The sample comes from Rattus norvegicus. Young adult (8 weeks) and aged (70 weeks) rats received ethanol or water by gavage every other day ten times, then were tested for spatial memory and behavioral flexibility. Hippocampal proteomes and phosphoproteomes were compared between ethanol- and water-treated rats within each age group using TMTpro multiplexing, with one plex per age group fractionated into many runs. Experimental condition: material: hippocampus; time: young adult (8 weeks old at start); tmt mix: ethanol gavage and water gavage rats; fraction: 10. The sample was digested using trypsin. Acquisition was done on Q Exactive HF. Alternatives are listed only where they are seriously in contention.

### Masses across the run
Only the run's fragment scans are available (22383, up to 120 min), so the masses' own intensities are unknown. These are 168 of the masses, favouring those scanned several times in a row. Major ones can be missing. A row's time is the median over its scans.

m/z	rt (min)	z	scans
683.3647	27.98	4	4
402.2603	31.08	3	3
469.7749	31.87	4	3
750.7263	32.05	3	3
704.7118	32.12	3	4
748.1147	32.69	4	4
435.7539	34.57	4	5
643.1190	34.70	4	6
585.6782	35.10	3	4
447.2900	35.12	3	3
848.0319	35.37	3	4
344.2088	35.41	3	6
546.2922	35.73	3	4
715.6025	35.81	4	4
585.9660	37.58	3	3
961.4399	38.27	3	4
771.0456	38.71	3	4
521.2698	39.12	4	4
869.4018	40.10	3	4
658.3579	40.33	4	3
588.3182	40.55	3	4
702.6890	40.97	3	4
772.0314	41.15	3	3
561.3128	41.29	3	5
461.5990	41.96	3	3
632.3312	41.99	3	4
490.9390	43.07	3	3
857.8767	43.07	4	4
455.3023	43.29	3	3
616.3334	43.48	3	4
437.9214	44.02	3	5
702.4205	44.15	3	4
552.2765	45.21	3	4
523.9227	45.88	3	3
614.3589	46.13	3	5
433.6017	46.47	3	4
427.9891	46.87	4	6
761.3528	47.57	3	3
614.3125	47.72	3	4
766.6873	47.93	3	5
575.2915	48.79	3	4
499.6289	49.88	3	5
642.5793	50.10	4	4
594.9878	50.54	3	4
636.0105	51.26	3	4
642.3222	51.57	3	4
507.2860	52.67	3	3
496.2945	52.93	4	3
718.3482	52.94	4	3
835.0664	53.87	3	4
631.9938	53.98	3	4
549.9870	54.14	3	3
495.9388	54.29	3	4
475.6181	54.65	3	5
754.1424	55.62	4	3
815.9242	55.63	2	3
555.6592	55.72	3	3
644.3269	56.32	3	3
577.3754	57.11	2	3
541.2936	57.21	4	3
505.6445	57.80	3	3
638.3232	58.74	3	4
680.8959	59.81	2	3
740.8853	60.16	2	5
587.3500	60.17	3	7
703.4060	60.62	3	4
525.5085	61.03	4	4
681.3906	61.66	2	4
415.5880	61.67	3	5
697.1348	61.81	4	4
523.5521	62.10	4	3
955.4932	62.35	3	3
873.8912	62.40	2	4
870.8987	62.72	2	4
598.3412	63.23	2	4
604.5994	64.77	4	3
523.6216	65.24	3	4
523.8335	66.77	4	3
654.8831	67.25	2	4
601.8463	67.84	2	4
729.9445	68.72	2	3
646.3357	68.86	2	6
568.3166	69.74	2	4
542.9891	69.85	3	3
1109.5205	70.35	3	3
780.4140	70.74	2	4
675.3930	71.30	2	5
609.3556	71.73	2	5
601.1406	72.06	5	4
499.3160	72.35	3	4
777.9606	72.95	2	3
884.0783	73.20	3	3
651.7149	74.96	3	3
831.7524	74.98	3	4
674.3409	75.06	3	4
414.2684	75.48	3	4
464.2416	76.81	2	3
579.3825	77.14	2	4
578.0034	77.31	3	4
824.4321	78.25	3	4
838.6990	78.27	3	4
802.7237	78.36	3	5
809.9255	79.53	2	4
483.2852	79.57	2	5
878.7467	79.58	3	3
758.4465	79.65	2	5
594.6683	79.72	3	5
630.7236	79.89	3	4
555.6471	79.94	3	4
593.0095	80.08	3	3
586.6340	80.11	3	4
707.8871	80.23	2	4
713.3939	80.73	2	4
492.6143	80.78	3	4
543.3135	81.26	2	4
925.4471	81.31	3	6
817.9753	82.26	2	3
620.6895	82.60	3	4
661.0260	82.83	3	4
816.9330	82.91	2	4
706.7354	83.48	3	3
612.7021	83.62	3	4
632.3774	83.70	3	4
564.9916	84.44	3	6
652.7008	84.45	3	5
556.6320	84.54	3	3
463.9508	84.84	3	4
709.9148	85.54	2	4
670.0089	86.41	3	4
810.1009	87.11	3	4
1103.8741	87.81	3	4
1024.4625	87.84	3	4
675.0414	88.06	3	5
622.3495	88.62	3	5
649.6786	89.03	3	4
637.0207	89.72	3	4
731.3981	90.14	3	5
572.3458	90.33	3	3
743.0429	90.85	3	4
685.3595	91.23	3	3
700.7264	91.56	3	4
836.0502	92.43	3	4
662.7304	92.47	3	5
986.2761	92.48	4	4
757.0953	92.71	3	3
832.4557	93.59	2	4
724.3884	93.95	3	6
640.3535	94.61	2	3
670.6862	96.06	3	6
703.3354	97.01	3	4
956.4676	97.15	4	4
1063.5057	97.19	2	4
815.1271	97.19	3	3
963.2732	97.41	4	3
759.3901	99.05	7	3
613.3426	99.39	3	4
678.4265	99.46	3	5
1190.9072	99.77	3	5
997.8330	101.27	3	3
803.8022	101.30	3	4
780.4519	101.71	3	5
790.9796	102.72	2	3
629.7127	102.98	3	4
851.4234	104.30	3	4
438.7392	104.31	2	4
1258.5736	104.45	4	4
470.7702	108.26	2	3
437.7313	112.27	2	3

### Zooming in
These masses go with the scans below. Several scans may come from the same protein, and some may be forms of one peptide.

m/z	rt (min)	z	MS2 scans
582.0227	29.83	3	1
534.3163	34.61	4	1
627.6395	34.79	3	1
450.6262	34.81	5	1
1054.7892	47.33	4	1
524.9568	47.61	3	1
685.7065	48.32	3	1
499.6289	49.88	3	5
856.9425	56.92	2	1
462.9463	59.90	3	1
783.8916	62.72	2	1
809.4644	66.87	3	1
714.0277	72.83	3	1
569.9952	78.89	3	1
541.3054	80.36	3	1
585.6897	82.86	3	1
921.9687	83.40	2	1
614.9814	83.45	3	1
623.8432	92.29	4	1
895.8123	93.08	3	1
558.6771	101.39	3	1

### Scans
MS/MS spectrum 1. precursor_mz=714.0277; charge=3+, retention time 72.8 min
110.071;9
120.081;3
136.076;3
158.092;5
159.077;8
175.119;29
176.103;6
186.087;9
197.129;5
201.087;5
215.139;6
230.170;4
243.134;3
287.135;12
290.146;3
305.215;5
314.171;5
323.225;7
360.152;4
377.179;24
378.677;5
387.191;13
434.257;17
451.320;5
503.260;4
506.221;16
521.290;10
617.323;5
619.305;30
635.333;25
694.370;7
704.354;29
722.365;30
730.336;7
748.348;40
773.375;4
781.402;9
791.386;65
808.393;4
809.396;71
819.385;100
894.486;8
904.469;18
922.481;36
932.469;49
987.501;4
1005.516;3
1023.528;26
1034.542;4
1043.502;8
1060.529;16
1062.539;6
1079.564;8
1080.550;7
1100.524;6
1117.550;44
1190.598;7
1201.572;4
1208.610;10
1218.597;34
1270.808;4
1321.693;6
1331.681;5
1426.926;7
Possible peptides:
  (tmtpro)-ESNSSLTGQLAELESDR: 0.99
From: Coiled-coil domain containing 136 (Ccdc136, D4AAR7)
Peak labels: {"158.092": "y(1)-NH3", "159.077": "TG internal", "175.119": "y(1)", "186.087": "GQ internal", "197.129": "LT-H2O internal", "201.087": "AE internal", "215.139": "LT internal", "243.134": "EL internal", "287.135": "TGQ internal", "290.146": "y(2)", "305.215": "cleaved tag", "314.171": "LAE internal", "360.152": "y(3)-NH3", "377.179": "y(3)", "434.257": "b(1)", "506.221": "y(4)", "521.290": "b(2)", "617.323": "b(3)-H2O", "619.305": "y(5)", "635.333": "b(3)", "694.370": "a(4)", "704.354": "b(4)-H2O", "722.365": "b(4)", "730.336": "y(6)-H2O", "748.348": "y(6)", "781.402": "a(5)", "791.386": "b(5)-H2O", "809.396": "b(5)", "819.385": "y(7)", "894.486": "a(6)", "904.469": "b(6)-H2O", "922.481": "b(6)", "932.469": "y(8)", "1005.516": "b(7)-H2O", "1023.528": "b(7)", "1043.502": "y(9)-NH3", "1060.529": "y(9)", "1062.539": "b(8)-H2O", "1080.550": "b(8)", "1100.524": "y(10)-NH3", "1117.550": "y(10)", "1190.598": "b(9)-H2O", "1201.572": "y(11)-NH3", "1208.610": "b(9)", "1218.597": "y(11)", "1321.693": "b(10)", "1331.681": "y(12)"}

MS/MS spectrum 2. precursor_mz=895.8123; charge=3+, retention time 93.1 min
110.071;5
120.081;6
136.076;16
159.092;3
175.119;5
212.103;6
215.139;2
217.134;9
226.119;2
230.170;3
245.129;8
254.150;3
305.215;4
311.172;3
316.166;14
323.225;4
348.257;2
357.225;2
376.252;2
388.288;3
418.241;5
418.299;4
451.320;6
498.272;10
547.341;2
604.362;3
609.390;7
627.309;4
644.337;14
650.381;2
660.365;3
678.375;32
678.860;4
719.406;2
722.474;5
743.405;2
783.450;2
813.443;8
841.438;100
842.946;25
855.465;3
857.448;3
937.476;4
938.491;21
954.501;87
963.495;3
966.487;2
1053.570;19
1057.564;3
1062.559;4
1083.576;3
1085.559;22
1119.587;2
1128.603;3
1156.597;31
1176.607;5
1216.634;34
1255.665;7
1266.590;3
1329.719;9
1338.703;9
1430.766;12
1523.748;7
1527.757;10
Possible peptides:
  (tmtpro)-ASSQYPFAVTLYVPNVPEGSVR: 0.99
From: RAB GTPase activating protein 1-like (Rabgap1l, A0A8I6AXS5)
Peak labels: {"120.081": "imm. F", "136.076": "imm. Y", "175.119": "y(1)", "212.103": "PN internal", "215.139": "TL internal", "217.134": "PF-CO internal", "245.129": "PF internal", "305.215": "cleaved tag", "311.172": "VPN internal", "316.166": "PFA internal", "348.257": "a(1)", "376.252": "b(1)", "418.241": "y(4)", "627.309": "y(6)-NH3", "644.337": "y(6)", "650.381": "a(4)", "660.365": "b(4)-H2O", "678.375": "b(4)", "743.405": "y(7)", "813.443": "a(5)", "841.438": "b(5)", "857.448": "y(8)", "937.476": "y(9)-NH3", "938.491": "b(6)", "954.501": "y(9)", "1053.570": "y(10)", "1057.564": "a(7)", "1085.559": "b(7)", "1128.603": "a(8)", "1156.597": "b(8)", "1216.634": "y(11)", "1255.665": "b(9)", "1329.719": "y(12)", "1338.703": "b(10)-H2O", "1430.766": "y(13)"}

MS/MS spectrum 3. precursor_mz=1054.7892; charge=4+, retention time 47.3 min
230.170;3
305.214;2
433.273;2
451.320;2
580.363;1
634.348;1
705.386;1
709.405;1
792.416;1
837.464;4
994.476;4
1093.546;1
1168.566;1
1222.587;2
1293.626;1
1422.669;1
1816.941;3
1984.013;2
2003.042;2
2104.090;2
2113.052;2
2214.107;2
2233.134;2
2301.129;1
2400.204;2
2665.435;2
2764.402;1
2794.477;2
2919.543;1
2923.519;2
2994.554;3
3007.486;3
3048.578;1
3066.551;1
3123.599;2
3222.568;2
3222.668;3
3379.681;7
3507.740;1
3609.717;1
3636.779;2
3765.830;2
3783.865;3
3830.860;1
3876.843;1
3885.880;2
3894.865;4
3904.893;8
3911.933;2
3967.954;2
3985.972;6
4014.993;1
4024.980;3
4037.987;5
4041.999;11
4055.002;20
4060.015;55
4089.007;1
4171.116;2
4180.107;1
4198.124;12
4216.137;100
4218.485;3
Possible peptides:
  (tmtpro)-QSNASSDVEAEEK(tmtpro)ETSVSK(tmtpro)EDTDQEEK(tmtpro): 0.99
From: PC4 and SFRS1-interacting protein (Psip1, Q812D1)
Peak labels: {"305.214": "cleaved tag", "433.273": "b(1)", "451.320": "y(1)", "580.363": "y(2)", "634.348": "b(3)", "705.386": "b(4)", "709.405": "y(3)", "792.416": "b(5)", "837.464": "y(4)", "994.476": "b(7)", "1093.546": "b(8)", "1168.566": "y(7)", "1222.587": "b(9)", "1293.626": "b(10)", "1422.669": "b(11)", "1816.941": "y(10)", "1984.013": "b(13)", "2003.042": "y(12)", "2104.090": "y(13)", "2113.052": "b(14)", "2214.107": "b(15)", "2233.134": "y(14)", "2301.129": "b(16)", "2400.204": "b(17)", "2665.435": "y(15)", "2794.477": "y(16)", "2919.543": "b(19)", "2923.519": "y(17)", "2994.554": "y(18)", "3048.578": "b(20)", "3123.599": "y(19)", "3222.668": "y(20)", "3379.681": "b(23)", "3507.740": "b(24)", "3636.779": "b(25)", "3765.830": "b(26)", "3783.865": "y(26)", "4216.137": "p"}

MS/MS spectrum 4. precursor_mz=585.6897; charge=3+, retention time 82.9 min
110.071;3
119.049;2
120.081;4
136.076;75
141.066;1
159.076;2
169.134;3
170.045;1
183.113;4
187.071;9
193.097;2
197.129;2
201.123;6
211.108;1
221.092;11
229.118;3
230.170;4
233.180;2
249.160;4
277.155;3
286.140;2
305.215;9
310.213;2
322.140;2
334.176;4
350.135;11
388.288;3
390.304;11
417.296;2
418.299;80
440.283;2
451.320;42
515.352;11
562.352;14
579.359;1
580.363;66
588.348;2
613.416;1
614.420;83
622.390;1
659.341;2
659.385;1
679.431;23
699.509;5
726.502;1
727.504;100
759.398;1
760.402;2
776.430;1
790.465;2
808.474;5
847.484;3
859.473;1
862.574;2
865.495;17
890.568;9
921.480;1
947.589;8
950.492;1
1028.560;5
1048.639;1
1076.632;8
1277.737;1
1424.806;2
Possible peptides:
  (tmtpro)-IPVLYGEVEK(tmtpro): 0.99
From: Methionine adenosyltransferase 2 subunit beta (Mat2b, Q5U2R0)
Peak labels: {"136.076": "imm. Y", "159.076": "GE-CO internal", "169.134": "PV-CO internal", "187.071": "GE internal", "193.097": "YG-CO internal", "197.129": "PV internal", "201.123": "EV-CO internal", "211.108": "EV-H2O internal", "221.092": "YG internal", "229.118": "EV internal", "249.160": "LY-CO internal", "277.155": "LY internal", "286.140": "GEV internal", "305.215": "cleaved tag", "310.213": "PVL internal", "334.176": "LYG internal", "350.135": "YGE internal", "390.304": "a(1)", "418.299": "b(1)", "451.320": "y(1)", "515.352": "b(2)", "562.352": "y(2)-H2O", "580.363": "y(2)", "614.420": "b(3)", "659.341": "PVLYGE internal", "679.431": "y(3)", "699.509": "a(4)", "727.504": "b(4)", "790.465": "y(4)-H2O", "808.474": "y(4)", "847.484": "y(5)-H2O", "862.574": "a(5)", "865.495": "y(5)", "890.568": "b(5)", "947.589": "b(6)", "1028.560": "y(6)", "1048.639": "a(7)", "1076.632": "b(7)"}

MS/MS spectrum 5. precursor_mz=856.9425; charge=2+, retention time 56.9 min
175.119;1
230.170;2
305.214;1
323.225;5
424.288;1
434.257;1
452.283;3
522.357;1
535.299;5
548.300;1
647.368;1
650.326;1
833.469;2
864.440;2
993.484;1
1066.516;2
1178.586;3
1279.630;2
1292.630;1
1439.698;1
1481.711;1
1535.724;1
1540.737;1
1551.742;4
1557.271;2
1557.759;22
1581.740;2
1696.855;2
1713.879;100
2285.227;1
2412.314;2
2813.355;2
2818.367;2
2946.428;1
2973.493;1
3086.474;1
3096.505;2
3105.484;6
Possible peptides:
  (tmtpro)-ENVSVTEDNFVR: 0.90
From: Crystallin zeta like 1 (Cryzl1, Q5XI39)
Peak labels: {"175.119": "y(1)", "305.214": "cleaved tag", "434.257": "b(1)", "535.299": "y(4)", "548.300": "b(2)", "647.368": "b(3)", "650.326": "y(5)", "833.469": "b(5)", "1066.516": "y(9)", "1178.586": "b(8)", "1279.630": "y(11)", "1292.630": "b(9)", "1439.698": "b(10)"}

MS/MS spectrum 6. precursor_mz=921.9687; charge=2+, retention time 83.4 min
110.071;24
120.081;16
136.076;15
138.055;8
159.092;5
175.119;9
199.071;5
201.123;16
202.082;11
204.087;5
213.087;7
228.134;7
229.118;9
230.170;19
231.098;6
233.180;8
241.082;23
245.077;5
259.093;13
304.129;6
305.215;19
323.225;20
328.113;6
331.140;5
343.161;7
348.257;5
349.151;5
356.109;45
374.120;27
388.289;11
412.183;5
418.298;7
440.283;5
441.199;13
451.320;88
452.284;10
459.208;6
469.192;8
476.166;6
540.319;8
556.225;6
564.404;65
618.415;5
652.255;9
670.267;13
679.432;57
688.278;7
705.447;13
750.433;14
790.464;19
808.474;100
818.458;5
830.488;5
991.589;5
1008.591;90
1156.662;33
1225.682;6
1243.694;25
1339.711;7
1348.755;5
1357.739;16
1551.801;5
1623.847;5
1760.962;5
Possible peptides:
  EEDLNSFSIEDLK(tmtpro): 0.99
From: Leukotriene A-4 hydrolase (Lta4h, P30349)
Peak labels: {"120.081": "imm. F", "201.123": "SI internal", "202.082": "NS internal", "228.134": "LN internal", "229.118": "DL internal", "231.098": "a(2)", "241.082": "b(2)-H2O", "245.077": "ED internal", "259.093": "b(2)", "305.215": "cleaved tag", "331.140": "NSF-H2O internal", "343.161": "DLN internal", "349.151": "NSF internal", "356.109": "b(3)-H2O", "374.120": "b(3)", "451.320": "y(1)", "469.192": "b(4)-H2O", "564.404": "y(2)", "670.267": "b(6)-H2O", "679.432": "y(3)", "688.278": "b(6)", "790.464": "y(4)-H2O", "808.474": "y(4)", "1008.591": "y(6)", "1339.711": "y(9)-NH3"}

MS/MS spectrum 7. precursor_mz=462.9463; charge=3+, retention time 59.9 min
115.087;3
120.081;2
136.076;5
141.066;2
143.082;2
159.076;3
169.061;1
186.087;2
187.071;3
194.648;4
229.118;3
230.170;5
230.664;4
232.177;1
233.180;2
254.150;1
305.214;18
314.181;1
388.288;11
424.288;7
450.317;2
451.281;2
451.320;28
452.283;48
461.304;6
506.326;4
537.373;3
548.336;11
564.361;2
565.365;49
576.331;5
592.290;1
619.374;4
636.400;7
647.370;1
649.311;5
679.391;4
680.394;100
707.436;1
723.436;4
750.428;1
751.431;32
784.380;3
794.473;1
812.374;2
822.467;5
Possible peptides:
  (tmtpro)-FIDAANK(tmtpro): 0.99
From: Isoform 2 of Ankyrin repeat and sterile alpha motif domain-containing protein 1B (Anks1b, P0C6S7-2) (or a close relative)
Peak labels: {"115.087": "AA-CO internal", "120.081": "imm. F", "143.082": "AA internal", "159.076": "DA-CO internal", "186.087": "AN internal", "187.071": "DA internal", "229.118": "ID internal", "305.214": "cleaved tag", "424.288": "a(1)", "451.320": "y(1)", "452.283": "b(1)", "537.373": "a(2)", "548.336": "y(2)-NH3", "565.365": "b(2)", "619.374": "y(3)-NH3", "636.400": "y(3)", "680.394": "b(3)", "707.436": "y(4)", "723.436": "a(4)", "751.431": "b(4)", "794.473": "a(5)", "822.467": "b(5)"}

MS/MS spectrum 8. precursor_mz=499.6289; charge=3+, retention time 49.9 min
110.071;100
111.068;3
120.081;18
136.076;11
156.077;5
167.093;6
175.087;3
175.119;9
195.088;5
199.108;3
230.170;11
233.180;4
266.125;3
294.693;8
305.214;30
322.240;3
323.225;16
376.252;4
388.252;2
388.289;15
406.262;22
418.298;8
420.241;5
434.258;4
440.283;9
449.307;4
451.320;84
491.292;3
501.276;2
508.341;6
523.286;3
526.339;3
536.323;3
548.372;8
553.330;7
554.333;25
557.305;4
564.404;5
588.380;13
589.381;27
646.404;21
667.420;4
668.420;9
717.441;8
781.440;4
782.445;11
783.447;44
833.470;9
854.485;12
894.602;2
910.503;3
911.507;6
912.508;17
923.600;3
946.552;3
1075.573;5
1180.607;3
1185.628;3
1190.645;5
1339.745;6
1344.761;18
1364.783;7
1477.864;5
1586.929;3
Possible peptides:
  (tmtpro)-TFLDAGHK(tmtpro): 0.98
From: Protein disulfide-isomerase A3 (Pdia3, P11598)
Peak labels: {"110.071": "imm. H", "120.081": "imm. F", "266.125": "AGH internal", "294.693": "y(2)²⁺", "305.214": "cleaved tag", "406.262": "b(1)", "451.320": "y(1)", "553.330": "b(2)", "588.380": "y(2)", "781.440": "b(4)"}

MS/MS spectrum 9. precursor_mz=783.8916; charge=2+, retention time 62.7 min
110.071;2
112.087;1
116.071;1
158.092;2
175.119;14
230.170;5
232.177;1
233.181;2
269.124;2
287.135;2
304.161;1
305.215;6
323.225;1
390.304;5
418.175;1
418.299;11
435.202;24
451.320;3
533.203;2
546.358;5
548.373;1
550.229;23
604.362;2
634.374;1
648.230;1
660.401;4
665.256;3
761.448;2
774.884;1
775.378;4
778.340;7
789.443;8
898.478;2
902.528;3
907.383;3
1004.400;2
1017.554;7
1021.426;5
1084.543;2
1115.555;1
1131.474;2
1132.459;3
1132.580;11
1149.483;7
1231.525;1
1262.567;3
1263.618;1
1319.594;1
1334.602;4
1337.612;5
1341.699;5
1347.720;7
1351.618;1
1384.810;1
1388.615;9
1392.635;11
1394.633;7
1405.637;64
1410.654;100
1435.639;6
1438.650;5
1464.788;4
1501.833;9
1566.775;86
Possible peptides:
  (tmtpro)-LQNELDDMER: 0.99
From: Coiled-coil domain containing 136 (Ccdc136, D4AAR7)
Peak labels: {"112.087": "imm. R-NH3", "158.092": "y(1)-NH3", "175.119": "y(1)", "287.135": "y(2)-NH3", "304.161": "y(2)", "305.215": "cleaved tag", "390.304": "a(1)", "418.175": "y(3)-NH3", "418.299": "b(1)", "435.202": "y(3)", "533.203": "y(4)-NH3", "546.358": "b(2)", "550.229": "y(4)", "648.230": "y(5)-NH3", "660.401": "b(3)", "665.256": "y(5)", "761.448": "a(4)", "774.884": "p-H2O²⁺", "775.378": "p-NH3²⁺", "778.340": "y(6)", "789.443": "b(4)", "902.528": "b(5)", "907.383": "y(7)", "1004.400": "y(8)-NH3", "1017.554": "b(6)", "1021.426": "y(8)", "1115.555": "b(7)-NH3", "1131.474": "y(9)-H2O", "1132.459": "y(9)-NH3", "1132.580": "b(7)", "1149.483": "y(9)", "1263.618": "b(8)", "1566.775": "p"}

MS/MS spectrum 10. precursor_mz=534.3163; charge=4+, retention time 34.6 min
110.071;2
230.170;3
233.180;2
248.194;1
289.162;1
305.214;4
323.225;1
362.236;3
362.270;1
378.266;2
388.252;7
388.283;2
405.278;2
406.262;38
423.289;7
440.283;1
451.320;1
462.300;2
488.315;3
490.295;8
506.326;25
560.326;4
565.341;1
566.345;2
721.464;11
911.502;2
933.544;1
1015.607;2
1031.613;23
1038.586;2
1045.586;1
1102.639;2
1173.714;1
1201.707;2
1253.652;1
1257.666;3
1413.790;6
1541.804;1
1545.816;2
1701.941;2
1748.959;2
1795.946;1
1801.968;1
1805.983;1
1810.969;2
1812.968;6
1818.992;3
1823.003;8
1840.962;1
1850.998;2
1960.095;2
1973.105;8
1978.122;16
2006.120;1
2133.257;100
Possible peptides:
  (tmtpro)-YK(tmtpro)DSVPDNRK(tmtpro): 0.90
From: RNA transcription, translation and transport factor protein (Rtraf, Q6QI16)
Peak labels: {"305.214": "cleaved tag", "440.283": "a(1)", "451.320": "y(1)", "560.326": "y(7)²⁺", "721.464": "y(3)", "933.544": "y(5)", "1015.607": "b(3)", "1102.639": "b(4)", "1173.714": "a(5)", "1201.707": "b(5)", "1413.790": "b(7)"}

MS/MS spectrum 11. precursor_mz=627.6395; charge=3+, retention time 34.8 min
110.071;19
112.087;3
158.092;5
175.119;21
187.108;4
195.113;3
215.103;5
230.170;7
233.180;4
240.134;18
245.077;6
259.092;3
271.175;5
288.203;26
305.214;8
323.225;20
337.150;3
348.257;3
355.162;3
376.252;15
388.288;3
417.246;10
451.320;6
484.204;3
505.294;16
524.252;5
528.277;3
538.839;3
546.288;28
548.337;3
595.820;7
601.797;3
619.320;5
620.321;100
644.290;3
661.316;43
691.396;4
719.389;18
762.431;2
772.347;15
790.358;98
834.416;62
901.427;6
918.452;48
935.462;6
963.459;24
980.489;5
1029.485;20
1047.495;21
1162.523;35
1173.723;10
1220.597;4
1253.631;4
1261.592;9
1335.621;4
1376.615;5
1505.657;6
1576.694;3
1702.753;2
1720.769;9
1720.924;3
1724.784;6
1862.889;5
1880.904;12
Possible peptides:
  AEDVDEK(tmtpro)EDEELR: 0.99
From: Translation initiation factor eIF2B subunit epsilon (Eif2b5, Q64350)
Peak labels: {"112.087": "imm. R-NH3", "158.092": "y(1)-NH3", "175.119": "y(1)", "271.175": "y(2)-NH3", "288.203": "y(2)", "305.214": "cleaved tag", "417.246": "y(3)", "528.277": "y(4)-H2O", "546.288": "y(4)", "601.797": "b(8)-H2O²⁺", "644.290": "y(5)-NH3", "661.316": "y(5)", "691.396": "EK(tmtpro)E internal", "772.347": "y(6)-H2O", "790.358": "y(6)", "1220.597": "b(8)", "1335.621": "b(9)", "1576.694": "b(11)-NH3", "1880.904": "p"}

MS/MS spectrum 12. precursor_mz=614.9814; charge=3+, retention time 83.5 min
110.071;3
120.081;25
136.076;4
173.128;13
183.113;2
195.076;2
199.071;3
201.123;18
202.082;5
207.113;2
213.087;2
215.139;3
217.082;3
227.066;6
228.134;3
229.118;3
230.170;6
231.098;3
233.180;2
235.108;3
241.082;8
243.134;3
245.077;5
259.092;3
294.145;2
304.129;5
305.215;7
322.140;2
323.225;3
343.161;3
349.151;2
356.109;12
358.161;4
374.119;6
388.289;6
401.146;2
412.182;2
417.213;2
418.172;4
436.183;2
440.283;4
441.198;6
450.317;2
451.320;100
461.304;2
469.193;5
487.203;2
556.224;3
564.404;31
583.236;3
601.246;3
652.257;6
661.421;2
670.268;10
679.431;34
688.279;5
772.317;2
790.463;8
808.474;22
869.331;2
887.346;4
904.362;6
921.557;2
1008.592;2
Same neutral mass as scan 6, in a different charge state and at about the same time. Recurring here: scan 6's b(2), b(3), b(6), y(1), y(2), y(3), y(4) and y(6).
Possible peptides:
  EEDLNSFSIEDLK(tmtpro): 0.99
From: Leukotriene A-4 hydrolase (Lta4h, P30349)
Peak labels: {"120.081": "imm. F", "173.128": "SI-CO internal", "183.113": "SI-H2O internal", "201.123": "SI internal", "202.082": "NS internal", "207.113": "SF-CO internal", "215.139": "IE-CO internal", "217.082": "ED-CO internal", "227.066": "ED-H2O internal", "228.134": "LN internal", "229.118": "DL internal", "231.098": "a(2)", "235.108": "SF internal", "241.082": "b(2)-H2O", "243.134": "IE internal", "245.077": "ED internal", "259.092": "b(2)", "304.129": "SFS-H2O internal", "305.215": "cleaved tag", "322.140": "SFS internal", "343.161": "DLN internal", "349.151": "NSF internal", "356.109": "b(3)-H2O", "358.161": "EDL internal", "374.119": "b(3)", "436.183": "NSFS internal", "451.320": "y(1)", "469.193": "b(4)-H2O", "487.203": "b(4)", "564.404": "y(2)", "583.236": "b(5)-H2O", "601.246": "b(5)", "661.421": "y(3)-H2O", "670.268": "b(6)-H2O", "679.431": "y(3)", "688.279": "b(6)", "790.463": "y(4)-H2O", "808.474": "y(4)", "904.362": "b(8)-H2O", "921.557": "y(5)", "1008.592": "y(6)"}

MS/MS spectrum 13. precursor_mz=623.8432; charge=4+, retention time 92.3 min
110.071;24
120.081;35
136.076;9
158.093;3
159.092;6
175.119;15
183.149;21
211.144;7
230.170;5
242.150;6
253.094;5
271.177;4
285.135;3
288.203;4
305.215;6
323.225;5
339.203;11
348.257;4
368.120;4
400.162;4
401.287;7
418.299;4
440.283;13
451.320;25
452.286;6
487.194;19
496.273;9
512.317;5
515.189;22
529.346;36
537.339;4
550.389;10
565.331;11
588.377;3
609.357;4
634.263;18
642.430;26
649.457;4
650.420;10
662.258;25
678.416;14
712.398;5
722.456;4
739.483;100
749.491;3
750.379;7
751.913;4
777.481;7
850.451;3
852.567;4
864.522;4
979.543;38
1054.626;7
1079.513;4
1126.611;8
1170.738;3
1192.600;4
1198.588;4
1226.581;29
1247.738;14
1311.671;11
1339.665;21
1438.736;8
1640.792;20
Possible peptides:
  (tmtpro)-FDDHFPYLVSDIPIQLLR: 0.99
From: 25-hydroxycholesterol 7-alpha-hydroxylase (Cyp7b1, Q63688)
Peak labels: {"110.071": "imm. H", "120.081": "imm. F", "136.076": "imm. Y", "158.093": "y(1)-NH3", "175.119": "y(1)", "183.149": "IP-CO internal", "211.144": "IP internal", "242.150": "IQ internal", "253.094": "DH internal", "271.177": "y(2)-NH3", "285.135": "HF internal", "288.203": "y(2)", "305.215": "cleaved tag", "339.203": "PIQ internal", "368.120": "DDH internal", "400.162": "DHF internal", "401.287": "y(3)", "452.286": "b(1)", "512.317": "y(4)-NH3", "515.189": "DDHF internal", "529.346": "y(4)", "642.430": "y(5)", "722.456": "y(6)-NH3", "739.483": "y(6)", "852.567": "y(7)", "1054.626": "y(9)", "1198.588": "a(7)", "1226.581": "b(7)", "1311.671": "a(8)", "1339.665": "b(8)", "1438.736": "b(9)", "1640.792": "b(11)"}

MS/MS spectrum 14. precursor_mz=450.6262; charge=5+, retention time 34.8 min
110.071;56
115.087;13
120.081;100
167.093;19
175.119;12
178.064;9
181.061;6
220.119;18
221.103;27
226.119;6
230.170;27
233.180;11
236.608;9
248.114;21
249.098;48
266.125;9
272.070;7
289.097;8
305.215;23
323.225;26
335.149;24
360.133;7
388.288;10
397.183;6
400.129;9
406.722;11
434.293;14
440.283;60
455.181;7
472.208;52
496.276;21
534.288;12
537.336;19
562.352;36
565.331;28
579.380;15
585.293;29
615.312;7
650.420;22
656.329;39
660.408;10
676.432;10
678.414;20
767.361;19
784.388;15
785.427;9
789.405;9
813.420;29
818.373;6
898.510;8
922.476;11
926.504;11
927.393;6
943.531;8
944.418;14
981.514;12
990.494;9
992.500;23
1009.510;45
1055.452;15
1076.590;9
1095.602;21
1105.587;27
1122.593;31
Possible peptides:
  (tmtpro)-QHPYLFSQC(cam)QAIHC(cam)R: 0.99
From: Leukotriene A-4 hydrolase (Lta4h, P30349)
Peak labels: {"110.071": "imm. H", "120.081": "imm. F", "175.119": "y(1)", "236.608": "y(3)²⁺", "305.215": "cleaved tag", "335.149": "y(2)", "360.133": "C(cam)QA internal", "406.722": "b(4)-H2O²⁺", "455.181": "y(3)-NH3", "472.208": "y(3)", "585.293": "y(4)", "656.329": "y(5)", "767.361": "y(6)-NH3", "784.388": "y(6)", "813.420": "b(4)-NH3", "926.504": "b(5)-NH3", "927.393": "y(7)-NH3", "943.531": "b(5)", "944.418": "y(7)", "1055.452": "y(8)-NH3"}

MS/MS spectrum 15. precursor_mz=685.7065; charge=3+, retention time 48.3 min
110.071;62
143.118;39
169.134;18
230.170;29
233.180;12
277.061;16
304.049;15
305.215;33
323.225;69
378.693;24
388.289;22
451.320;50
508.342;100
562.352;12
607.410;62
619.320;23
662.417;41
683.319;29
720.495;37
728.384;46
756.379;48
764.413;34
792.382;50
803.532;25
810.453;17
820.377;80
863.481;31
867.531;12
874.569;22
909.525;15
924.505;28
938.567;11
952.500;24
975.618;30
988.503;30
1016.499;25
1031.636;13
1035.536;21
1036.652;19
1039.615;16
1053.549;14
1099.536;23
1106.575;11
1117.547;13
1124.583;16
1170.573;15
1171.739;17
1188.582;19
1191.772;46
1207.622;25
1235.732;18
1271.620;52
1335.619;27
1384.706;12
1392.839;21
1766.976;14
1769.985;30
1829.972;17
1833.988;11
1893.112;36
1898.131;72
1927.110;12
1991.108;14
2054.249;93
Possible peptides:
  (tmtpro)-AC(cam)M(ox)HPVTAM(ox)LVGK(tmtpro): 0.99
From: Leukotriene A-4 hydrolase (Lta4h, P30349)
Peak labels: {"110.071": "imm. H", "305.215": "cleaved tag", "451.320": "y(1)", "508.342": "y(2)", "607.410": "y(3)", "619.320": "b(3)-CH4SO", "683.319": "b(3)", "720.495": "y(4)", "756.379": "b(4)-CH4SO", "792.382": "a(4)", "803.532": "y(5)-CH4SO", "820.377": "b(4)", "867.531": "y(5)", "874.569": "y(6)-CH4SO", "938.567": "y(6)", "952.500": "b(6)-CH4SO", "975.618": "y(7)-CH4SO", "988.503": "a(6)", "1016.499": "b(6)", "1039.615": "y(7)", "1053.549": "b(7)-CH4SO", "1099.536": "b(7)-H2O", "1117.547": "b(7)", "1124.583": "b(8)-CH4SO", "1170.573": "b(8)-H2O", "1171.739": "y(9)-CH4SO", "1188.582": "b(8)", "1235.732": "y(9)", "1271.620": "b(9)-CH4SO", "1335.619": "b(9)", "1384.706": "b(10)-CH4SO"}

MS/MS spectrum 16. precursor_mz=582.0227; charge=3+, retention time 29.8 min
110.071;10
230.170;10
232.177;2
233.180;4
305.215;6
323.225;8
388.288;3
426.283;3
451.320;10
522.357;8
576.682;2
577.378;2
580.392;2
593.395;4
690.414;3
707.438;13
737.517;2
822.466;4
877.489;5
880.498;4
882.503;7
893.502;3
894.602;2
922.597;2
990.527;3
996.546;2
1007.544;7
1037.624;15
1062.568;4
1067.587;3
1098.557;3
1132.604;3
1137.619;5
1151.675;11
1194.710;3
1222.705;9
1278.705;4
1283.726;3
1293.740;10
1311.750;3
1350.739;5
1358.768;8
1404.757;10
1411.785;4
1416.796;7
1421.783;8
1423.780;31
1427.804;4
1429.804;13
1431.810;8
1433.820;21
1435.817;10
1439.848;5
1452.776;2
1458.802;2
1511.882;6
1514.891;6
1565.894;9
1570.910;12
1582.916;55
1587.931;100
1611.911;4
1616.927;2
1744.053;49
Possible peptides:
  (tmtpro)-K(tmtpro)NADNAAK(tmtpro): 0.99
From: RNA transcription, translation and transport factor protein (Rtraf, Q6QI16)
Peak labels: {"305.215": "cleaved tag", "426.283": "b(2)²⁺", "451.320": "y(1)", "522.357": "y(2)", "593.395": "y(3)", "690.414": "y(4)-NH3", "707.438": "y(4)", "737.517": "b(1)", "822.466": "y(5)", "893.502": "y(6)", "894.602": "a(3)", "922.597": "b(3)", "990.527": "y(7)-NH3", "1007.544": "y(7)", "1037.624": "b(4)", "1151.675": "b(5)", "1194.710": "a(6)", "1222.705": "b(6)", "1293.740": "b(7)", "1744.053": "p"}

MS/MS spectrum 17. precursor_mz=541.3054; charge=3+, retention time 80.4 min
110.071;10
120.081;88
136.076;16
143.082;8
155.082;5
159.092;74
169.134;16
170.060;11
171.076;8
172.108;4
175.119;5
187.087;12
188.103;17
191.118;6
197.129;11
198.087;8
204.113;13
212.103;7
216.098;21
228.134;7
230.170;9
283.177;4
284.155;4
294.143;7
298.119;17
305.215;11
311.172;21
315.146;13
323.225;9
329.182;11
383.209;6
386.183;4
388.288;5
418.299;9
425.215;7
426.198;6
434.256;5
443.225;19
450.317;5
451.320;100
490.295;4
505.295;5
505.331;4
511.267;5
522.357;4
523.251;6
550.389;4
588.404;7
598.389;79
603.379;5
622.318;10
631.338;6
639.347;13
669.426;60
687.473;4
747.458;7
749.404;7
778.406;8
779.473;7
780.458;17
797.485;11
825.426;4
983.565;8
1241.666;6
Possible peptides:
  NTLNPVWQAFK(tmtpro): 0.99
From: Copine-8 (Cpne8, B5DEX3)
Peak labels: {"120.081": "imm. F", "159.092": "imm. W", "169.134": "PV-CO internal", "188.103": "a(2)", "197.129": "PV internal", "198.087": "b(2)-H2O", "212.103": "NP internal", "216.098": "b(2)", "228.134": "LN internal", "305.215": "cleaved tag", "311.172": "b(3)-H2O", "315.146": "WQ internal", "329.182": "b(3)", "383.209": "PVW internal", "386.183": "WQA internal", "425.215": "b(4)-H2O", "426.198": "b(4)-NH3", "443.225": "b(4)", "451.320": "y(1)", "511.267": "PVWQ internal", "523.251": "b(5)-NH3", "598.389": "y(2)", "622.318": "b(6)-NH3", "639.347": "b(6)", "669.426": "y(3)", "779.473": "y(4)-H2O", "780.458": "y(4)-NH3", "797.485": "y(4)", "825.426": "b(7)", "983.565": "y(5)"}

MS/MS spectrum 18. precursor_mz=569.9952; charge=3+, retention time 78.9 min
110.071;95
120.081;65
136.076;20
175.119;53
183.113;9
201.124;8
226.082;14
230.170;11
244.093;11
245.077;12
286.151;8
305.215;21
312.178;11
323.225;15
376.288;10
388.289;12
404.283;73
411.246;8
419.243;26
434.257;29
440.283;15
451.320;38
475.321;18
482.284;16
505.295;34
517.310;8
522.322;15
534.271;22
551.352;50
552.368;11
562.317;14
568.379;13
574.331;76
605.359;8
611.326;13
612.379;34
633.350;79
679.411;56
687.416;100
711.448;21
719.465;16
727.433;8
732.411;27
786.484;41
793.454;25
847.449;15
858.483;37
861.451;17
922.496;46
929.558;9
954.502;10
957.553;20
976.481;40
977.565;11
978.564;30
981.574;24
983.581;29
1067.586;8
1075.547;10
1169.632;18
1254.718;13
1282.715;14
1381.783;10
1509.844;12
Possible peptides:
  (tmtpro)-VFQNEVLGTLQR: 0.99
From: Translation initiation factor eIF2B subunit epsilon (Eif2b5, Q64350)
Peak labels: {"120.081": "imm. F", "175.119": "y(1)", "286.151": "y(2)-NH3", "305.215": "cleaved tag", "376.288": "a(1)", "404.283": "b(1)", "517.310": "y(4)", "551.352": "b(2)", "574.331": "y(5)", "679.411": "b(3)", "687.416": "y(6)", "786.484": "y(7)", "793.454": "b(4)", "922.496": "b(5)"}

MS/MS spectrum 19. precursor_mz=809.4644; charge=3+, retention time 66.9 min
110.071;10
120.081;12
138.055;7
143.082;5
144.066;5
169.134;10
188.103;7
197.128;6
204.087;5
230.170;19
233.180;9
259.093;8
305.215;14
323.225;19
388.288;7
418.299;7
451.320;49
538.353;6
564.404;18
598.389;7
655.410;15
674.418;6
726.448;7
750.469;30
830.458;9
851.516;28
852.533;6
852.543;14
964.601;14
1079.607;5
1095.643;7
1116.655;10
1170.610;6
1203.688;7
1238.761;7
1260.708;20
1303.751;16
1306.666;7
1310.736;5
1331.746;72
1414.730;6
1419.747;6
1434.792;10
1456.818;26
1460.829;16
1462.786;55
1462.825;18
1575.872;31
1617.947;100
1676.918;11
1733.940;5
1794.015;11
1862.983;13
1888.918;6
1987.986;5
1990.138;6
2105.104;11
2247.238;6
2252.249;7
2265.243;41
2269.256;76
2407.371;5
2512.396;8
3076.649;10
Possible peptides:
  (tmtpro)-K(tmtpro)DYTSGAMLTGELK(tmtpro): 0.99
From: Tryptophan--tRNA ligase, cytoplasmic (Wars1, Q6P7B0)
Peak labels: {"305.215": "cleaved tag", "451.320": "y(1)", "564.404": "y(2)", "750.469": "y(4)", "851.516": "y(5)", "852.543": "b(2)", "964.601": "y(6)", "1095.643": "y(7)", "1116.655": "b(4)", "1203.688": "b(5)", "1260.708": "b(6)", "1303.751": "a(7)", "1310.736": "y(10)", "1331.746": "b(7)", "1434.792": "a(8)", "1462.786": "b(8)", "1575.872": "b(9)", "1676.918": "b(10)", "1733.940": "b(11)", "1862.983": "b(12)"}

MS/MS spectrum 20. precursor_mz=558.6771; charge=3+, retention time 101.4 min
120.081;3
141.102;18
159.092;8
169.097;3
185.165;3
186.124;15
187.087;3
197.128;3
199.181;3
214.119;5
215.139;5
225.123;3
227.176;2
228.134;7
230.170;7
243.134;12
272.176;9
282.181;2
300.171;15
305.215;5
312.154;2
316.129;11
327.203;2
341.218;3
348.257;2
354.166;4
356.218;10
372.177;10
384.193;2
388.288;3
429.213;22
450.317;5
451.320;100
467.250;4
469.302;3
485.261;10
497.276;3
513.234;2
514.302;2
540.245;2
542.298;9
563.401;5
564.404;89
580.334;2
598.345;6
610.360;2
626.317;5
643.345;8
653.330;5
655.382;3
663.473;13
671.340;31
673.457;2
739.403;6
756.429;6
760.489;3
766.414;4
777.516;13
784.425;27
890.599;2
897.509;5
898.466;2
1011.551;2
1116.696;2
Possible peptides:
  IWELELINVLK(tmtpro): 0.99
From: Isoform 2 of Ankyrin repeat and sterile alpha motif domain-containing protein 1B (Anks1b, P0C6S7-2) (or a close relative)
Peak labels: {"159.092": "imm. W", "186.124": "NV-CO internal", "199.181": "LI-CO internal", "214.119": "NV internal", "215.139": "EL-CO internal", "225.123": "EL-H2O internal", "227.176": "LI internal", "228.134": "IN internal", "243.134": "EL internal", "272.176": "a(2)", "300.171": "b(2)", "305.215": "cleaved tag", "316.129": "WE internal", "327.203": "INV internal", "341.218": "LIN internal", "354.166": "ELE-H2O internal", "356.218": "LEL internal", "372.177": "ELE internal", "429.213": "b(3)", "451.320": "y(1)", "469.302": "LELI internal", "485.261": "ELEL internal", "514.302": "a(4)", "542.298": "b(4)", "564.404": "y(2)", "643.345": "a(5)", "653.330": "b(5)-H2O", "663.473": "y(3)", "671.340": "b(5)", "756.429": "a(6)", "760.489": "y(4)-NH3", "766.414": "b(6)-H2O", "777.516": "y(4)", "784.425": "b(6)", "890.599": "y(5)", "897.509": "b(7)", "1011.551": "b(8)"}

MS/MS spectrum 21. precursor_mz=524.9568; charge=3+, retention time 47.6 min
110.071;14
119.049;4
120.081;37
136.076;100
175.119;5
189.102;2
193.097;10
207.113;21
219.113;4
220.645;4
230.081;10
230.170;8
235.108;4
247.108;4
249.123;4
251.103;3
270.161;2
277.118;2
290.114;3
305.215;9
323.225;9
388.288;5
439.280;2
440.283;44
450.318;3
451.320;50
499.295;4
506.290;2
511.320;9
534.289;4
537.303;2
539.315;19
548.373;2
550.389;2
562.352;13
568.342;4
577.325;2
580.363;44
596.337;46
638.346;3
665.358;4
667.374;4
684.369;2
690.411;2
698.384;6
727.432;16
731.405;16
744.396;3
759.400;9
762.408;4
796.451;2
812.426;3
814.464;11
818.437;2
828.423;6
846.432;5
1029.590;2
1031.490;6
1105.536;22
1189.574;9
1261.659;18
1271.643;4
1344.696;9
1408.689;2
Possible peptides:
  (tmtpro)-YAGYSFEK(tmtpro): 0.99
From: Mitogen-activated protein kinase 8 (Mapk8, P49185)
Peak labels: {"120.081": "imm. F", "136.076": "imm. Y", "207.113": "SF-CO internal", "235.108": "SF internal", "249.123": "FE-CO internal", "251.103": "YS internal", "277.118": "FE internal", "305.215": "cleaved tag", "440.283": "a(1)", "451.320": "y(1)", "511.320": "a(2)", "539.315": "b(2)", "562.352": "y(2)-H2O", "568.342": "a(3)", "580.363": "y(2)", "596.337": "b(3)", "727.432": "y(3)", "731.405": "a(4)", "759.400": "b(4)", "796.451": "y(4)-H2O", "814.464": "y(4)", "818.437": "a(5)", "828.423": "b(5)-H2O", "846.432": "b(5)"}

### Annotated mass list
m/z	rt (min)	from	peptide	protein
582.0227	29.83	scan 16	(tmtpro)-K(tmtpro)NADNAAK(tmtpro)	Rtraf
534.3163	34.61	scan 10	(tmtpro)-YK(tmtpro)DSVPDNRK(tmtpro)	Rtraf
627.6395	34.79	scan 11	AEDVDEK(tmtpro)EDEELR	Eif2b5
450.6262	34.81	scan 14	(tmtpro)-QHPYLFSQC(cam)QAIHC(cam)R	Lta4h
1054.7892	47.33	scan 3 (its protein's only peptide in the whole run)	(tmtpro)-QSNASSDVEAEEK(tmtpro)ETSVSK(tmtpro)EDTDQEEK(tmtpro)	Psip1 (rests on one peptide)
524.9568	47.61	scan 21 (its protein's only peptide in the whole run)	(tmtpro)-YAGYSFEK(tmtpro)	Mapk8 (rests on one peptide)
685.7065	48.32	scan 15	(tmtpro)-AC(cam)M(ox)HPVTAM(ox)LVGK(tmtpro)	Lta4h
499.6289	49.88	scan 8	(tmtpro)-TFLDAGHK(tmtpro)	Pdia3
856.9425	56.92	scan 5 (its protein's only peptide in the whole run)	(tmtpro)-ENVSVTEDNFVR	Cryzl1 (rests on one peptide)
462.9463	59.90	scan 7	(tmtpro)-FIDAANK(tmtpro)	Anks1b (or a close relative)
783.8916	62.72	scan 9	(tmtpro)-LQNELDDMER	Ccdc136
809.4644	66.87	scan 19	(tmtpro)-K(tmtpro)DYTSGAMLTGELK(tmtpro)	Wars1
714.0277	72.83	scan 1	(tmtpro)-ESNSSLTGQLAELESDR	Ccdc136
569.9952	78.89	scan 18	(tmtpro)-VFQNEVLGTLQR	Eif2b5
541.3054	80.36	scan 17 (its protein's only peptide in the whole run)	NTLNPVWQAFK(tmtpro)	Cpne8 (rests on one peptide)
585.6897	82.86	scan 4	(tmtpro)-IPVLYGEVEK(tmtpro)	Mat2b
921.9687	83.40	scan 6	EEDLNSFSIEDLK(tmtpro)	Lta4h
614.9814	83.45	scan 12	EEDLNSFSIEDLK(tmtpro)	Lta4h
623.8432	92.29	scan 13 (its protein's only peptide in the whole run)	(tmtpro)-FDDHFPYLVSDIPIQLLR	Cyp7b1 (rests on one peptide)
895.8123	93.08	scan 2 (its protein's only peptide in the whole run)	(tmtpro)-ASSQYPFAVTLYVPNVPEGSVR	Rabgap1l (rests on one peptide)
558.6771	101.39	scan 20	IWELELINVLK(tmtpro)	Anks1b (or a close relative)

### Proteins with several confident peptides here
- Scans 1 and 9: 2 peptides of Coiled-coil domain containing 136 (Ccdc136, D4AAR7). These scans cover residues 290-299 and 356-372 of its 1249 residues.
- Scans 6, 12, 14 and 15: 3 peptides of Leukotriene A-4 hydrolase (Lta4h, P30349). These scans cover residues 128-142, 481-493 and 594-606 of its 611 residues.
- Scans 7 and 20: 2 peptides of Isoform 2 of Ankyrin repeat and sterile alpha motif domain-containing protein 1B (Anks1b, P0C6S7-2). These scans cover residues 145-155 and 282-288 of its 426 residues. Each could also come from a close relative.
- Scans 10 and 16: 2 peptides of RNA transcription, translation and transport factor protein (Rtraf, Q6QI16). These scans cover residues 151-167 of its 296 residues.
- Scans 11 and 18: 2 peptides of Translation initiation factor eIF2B subunit epsilon (Eif2b5, Q64350). These scans cover residues 494-506 and 547-558 of its 716 residues.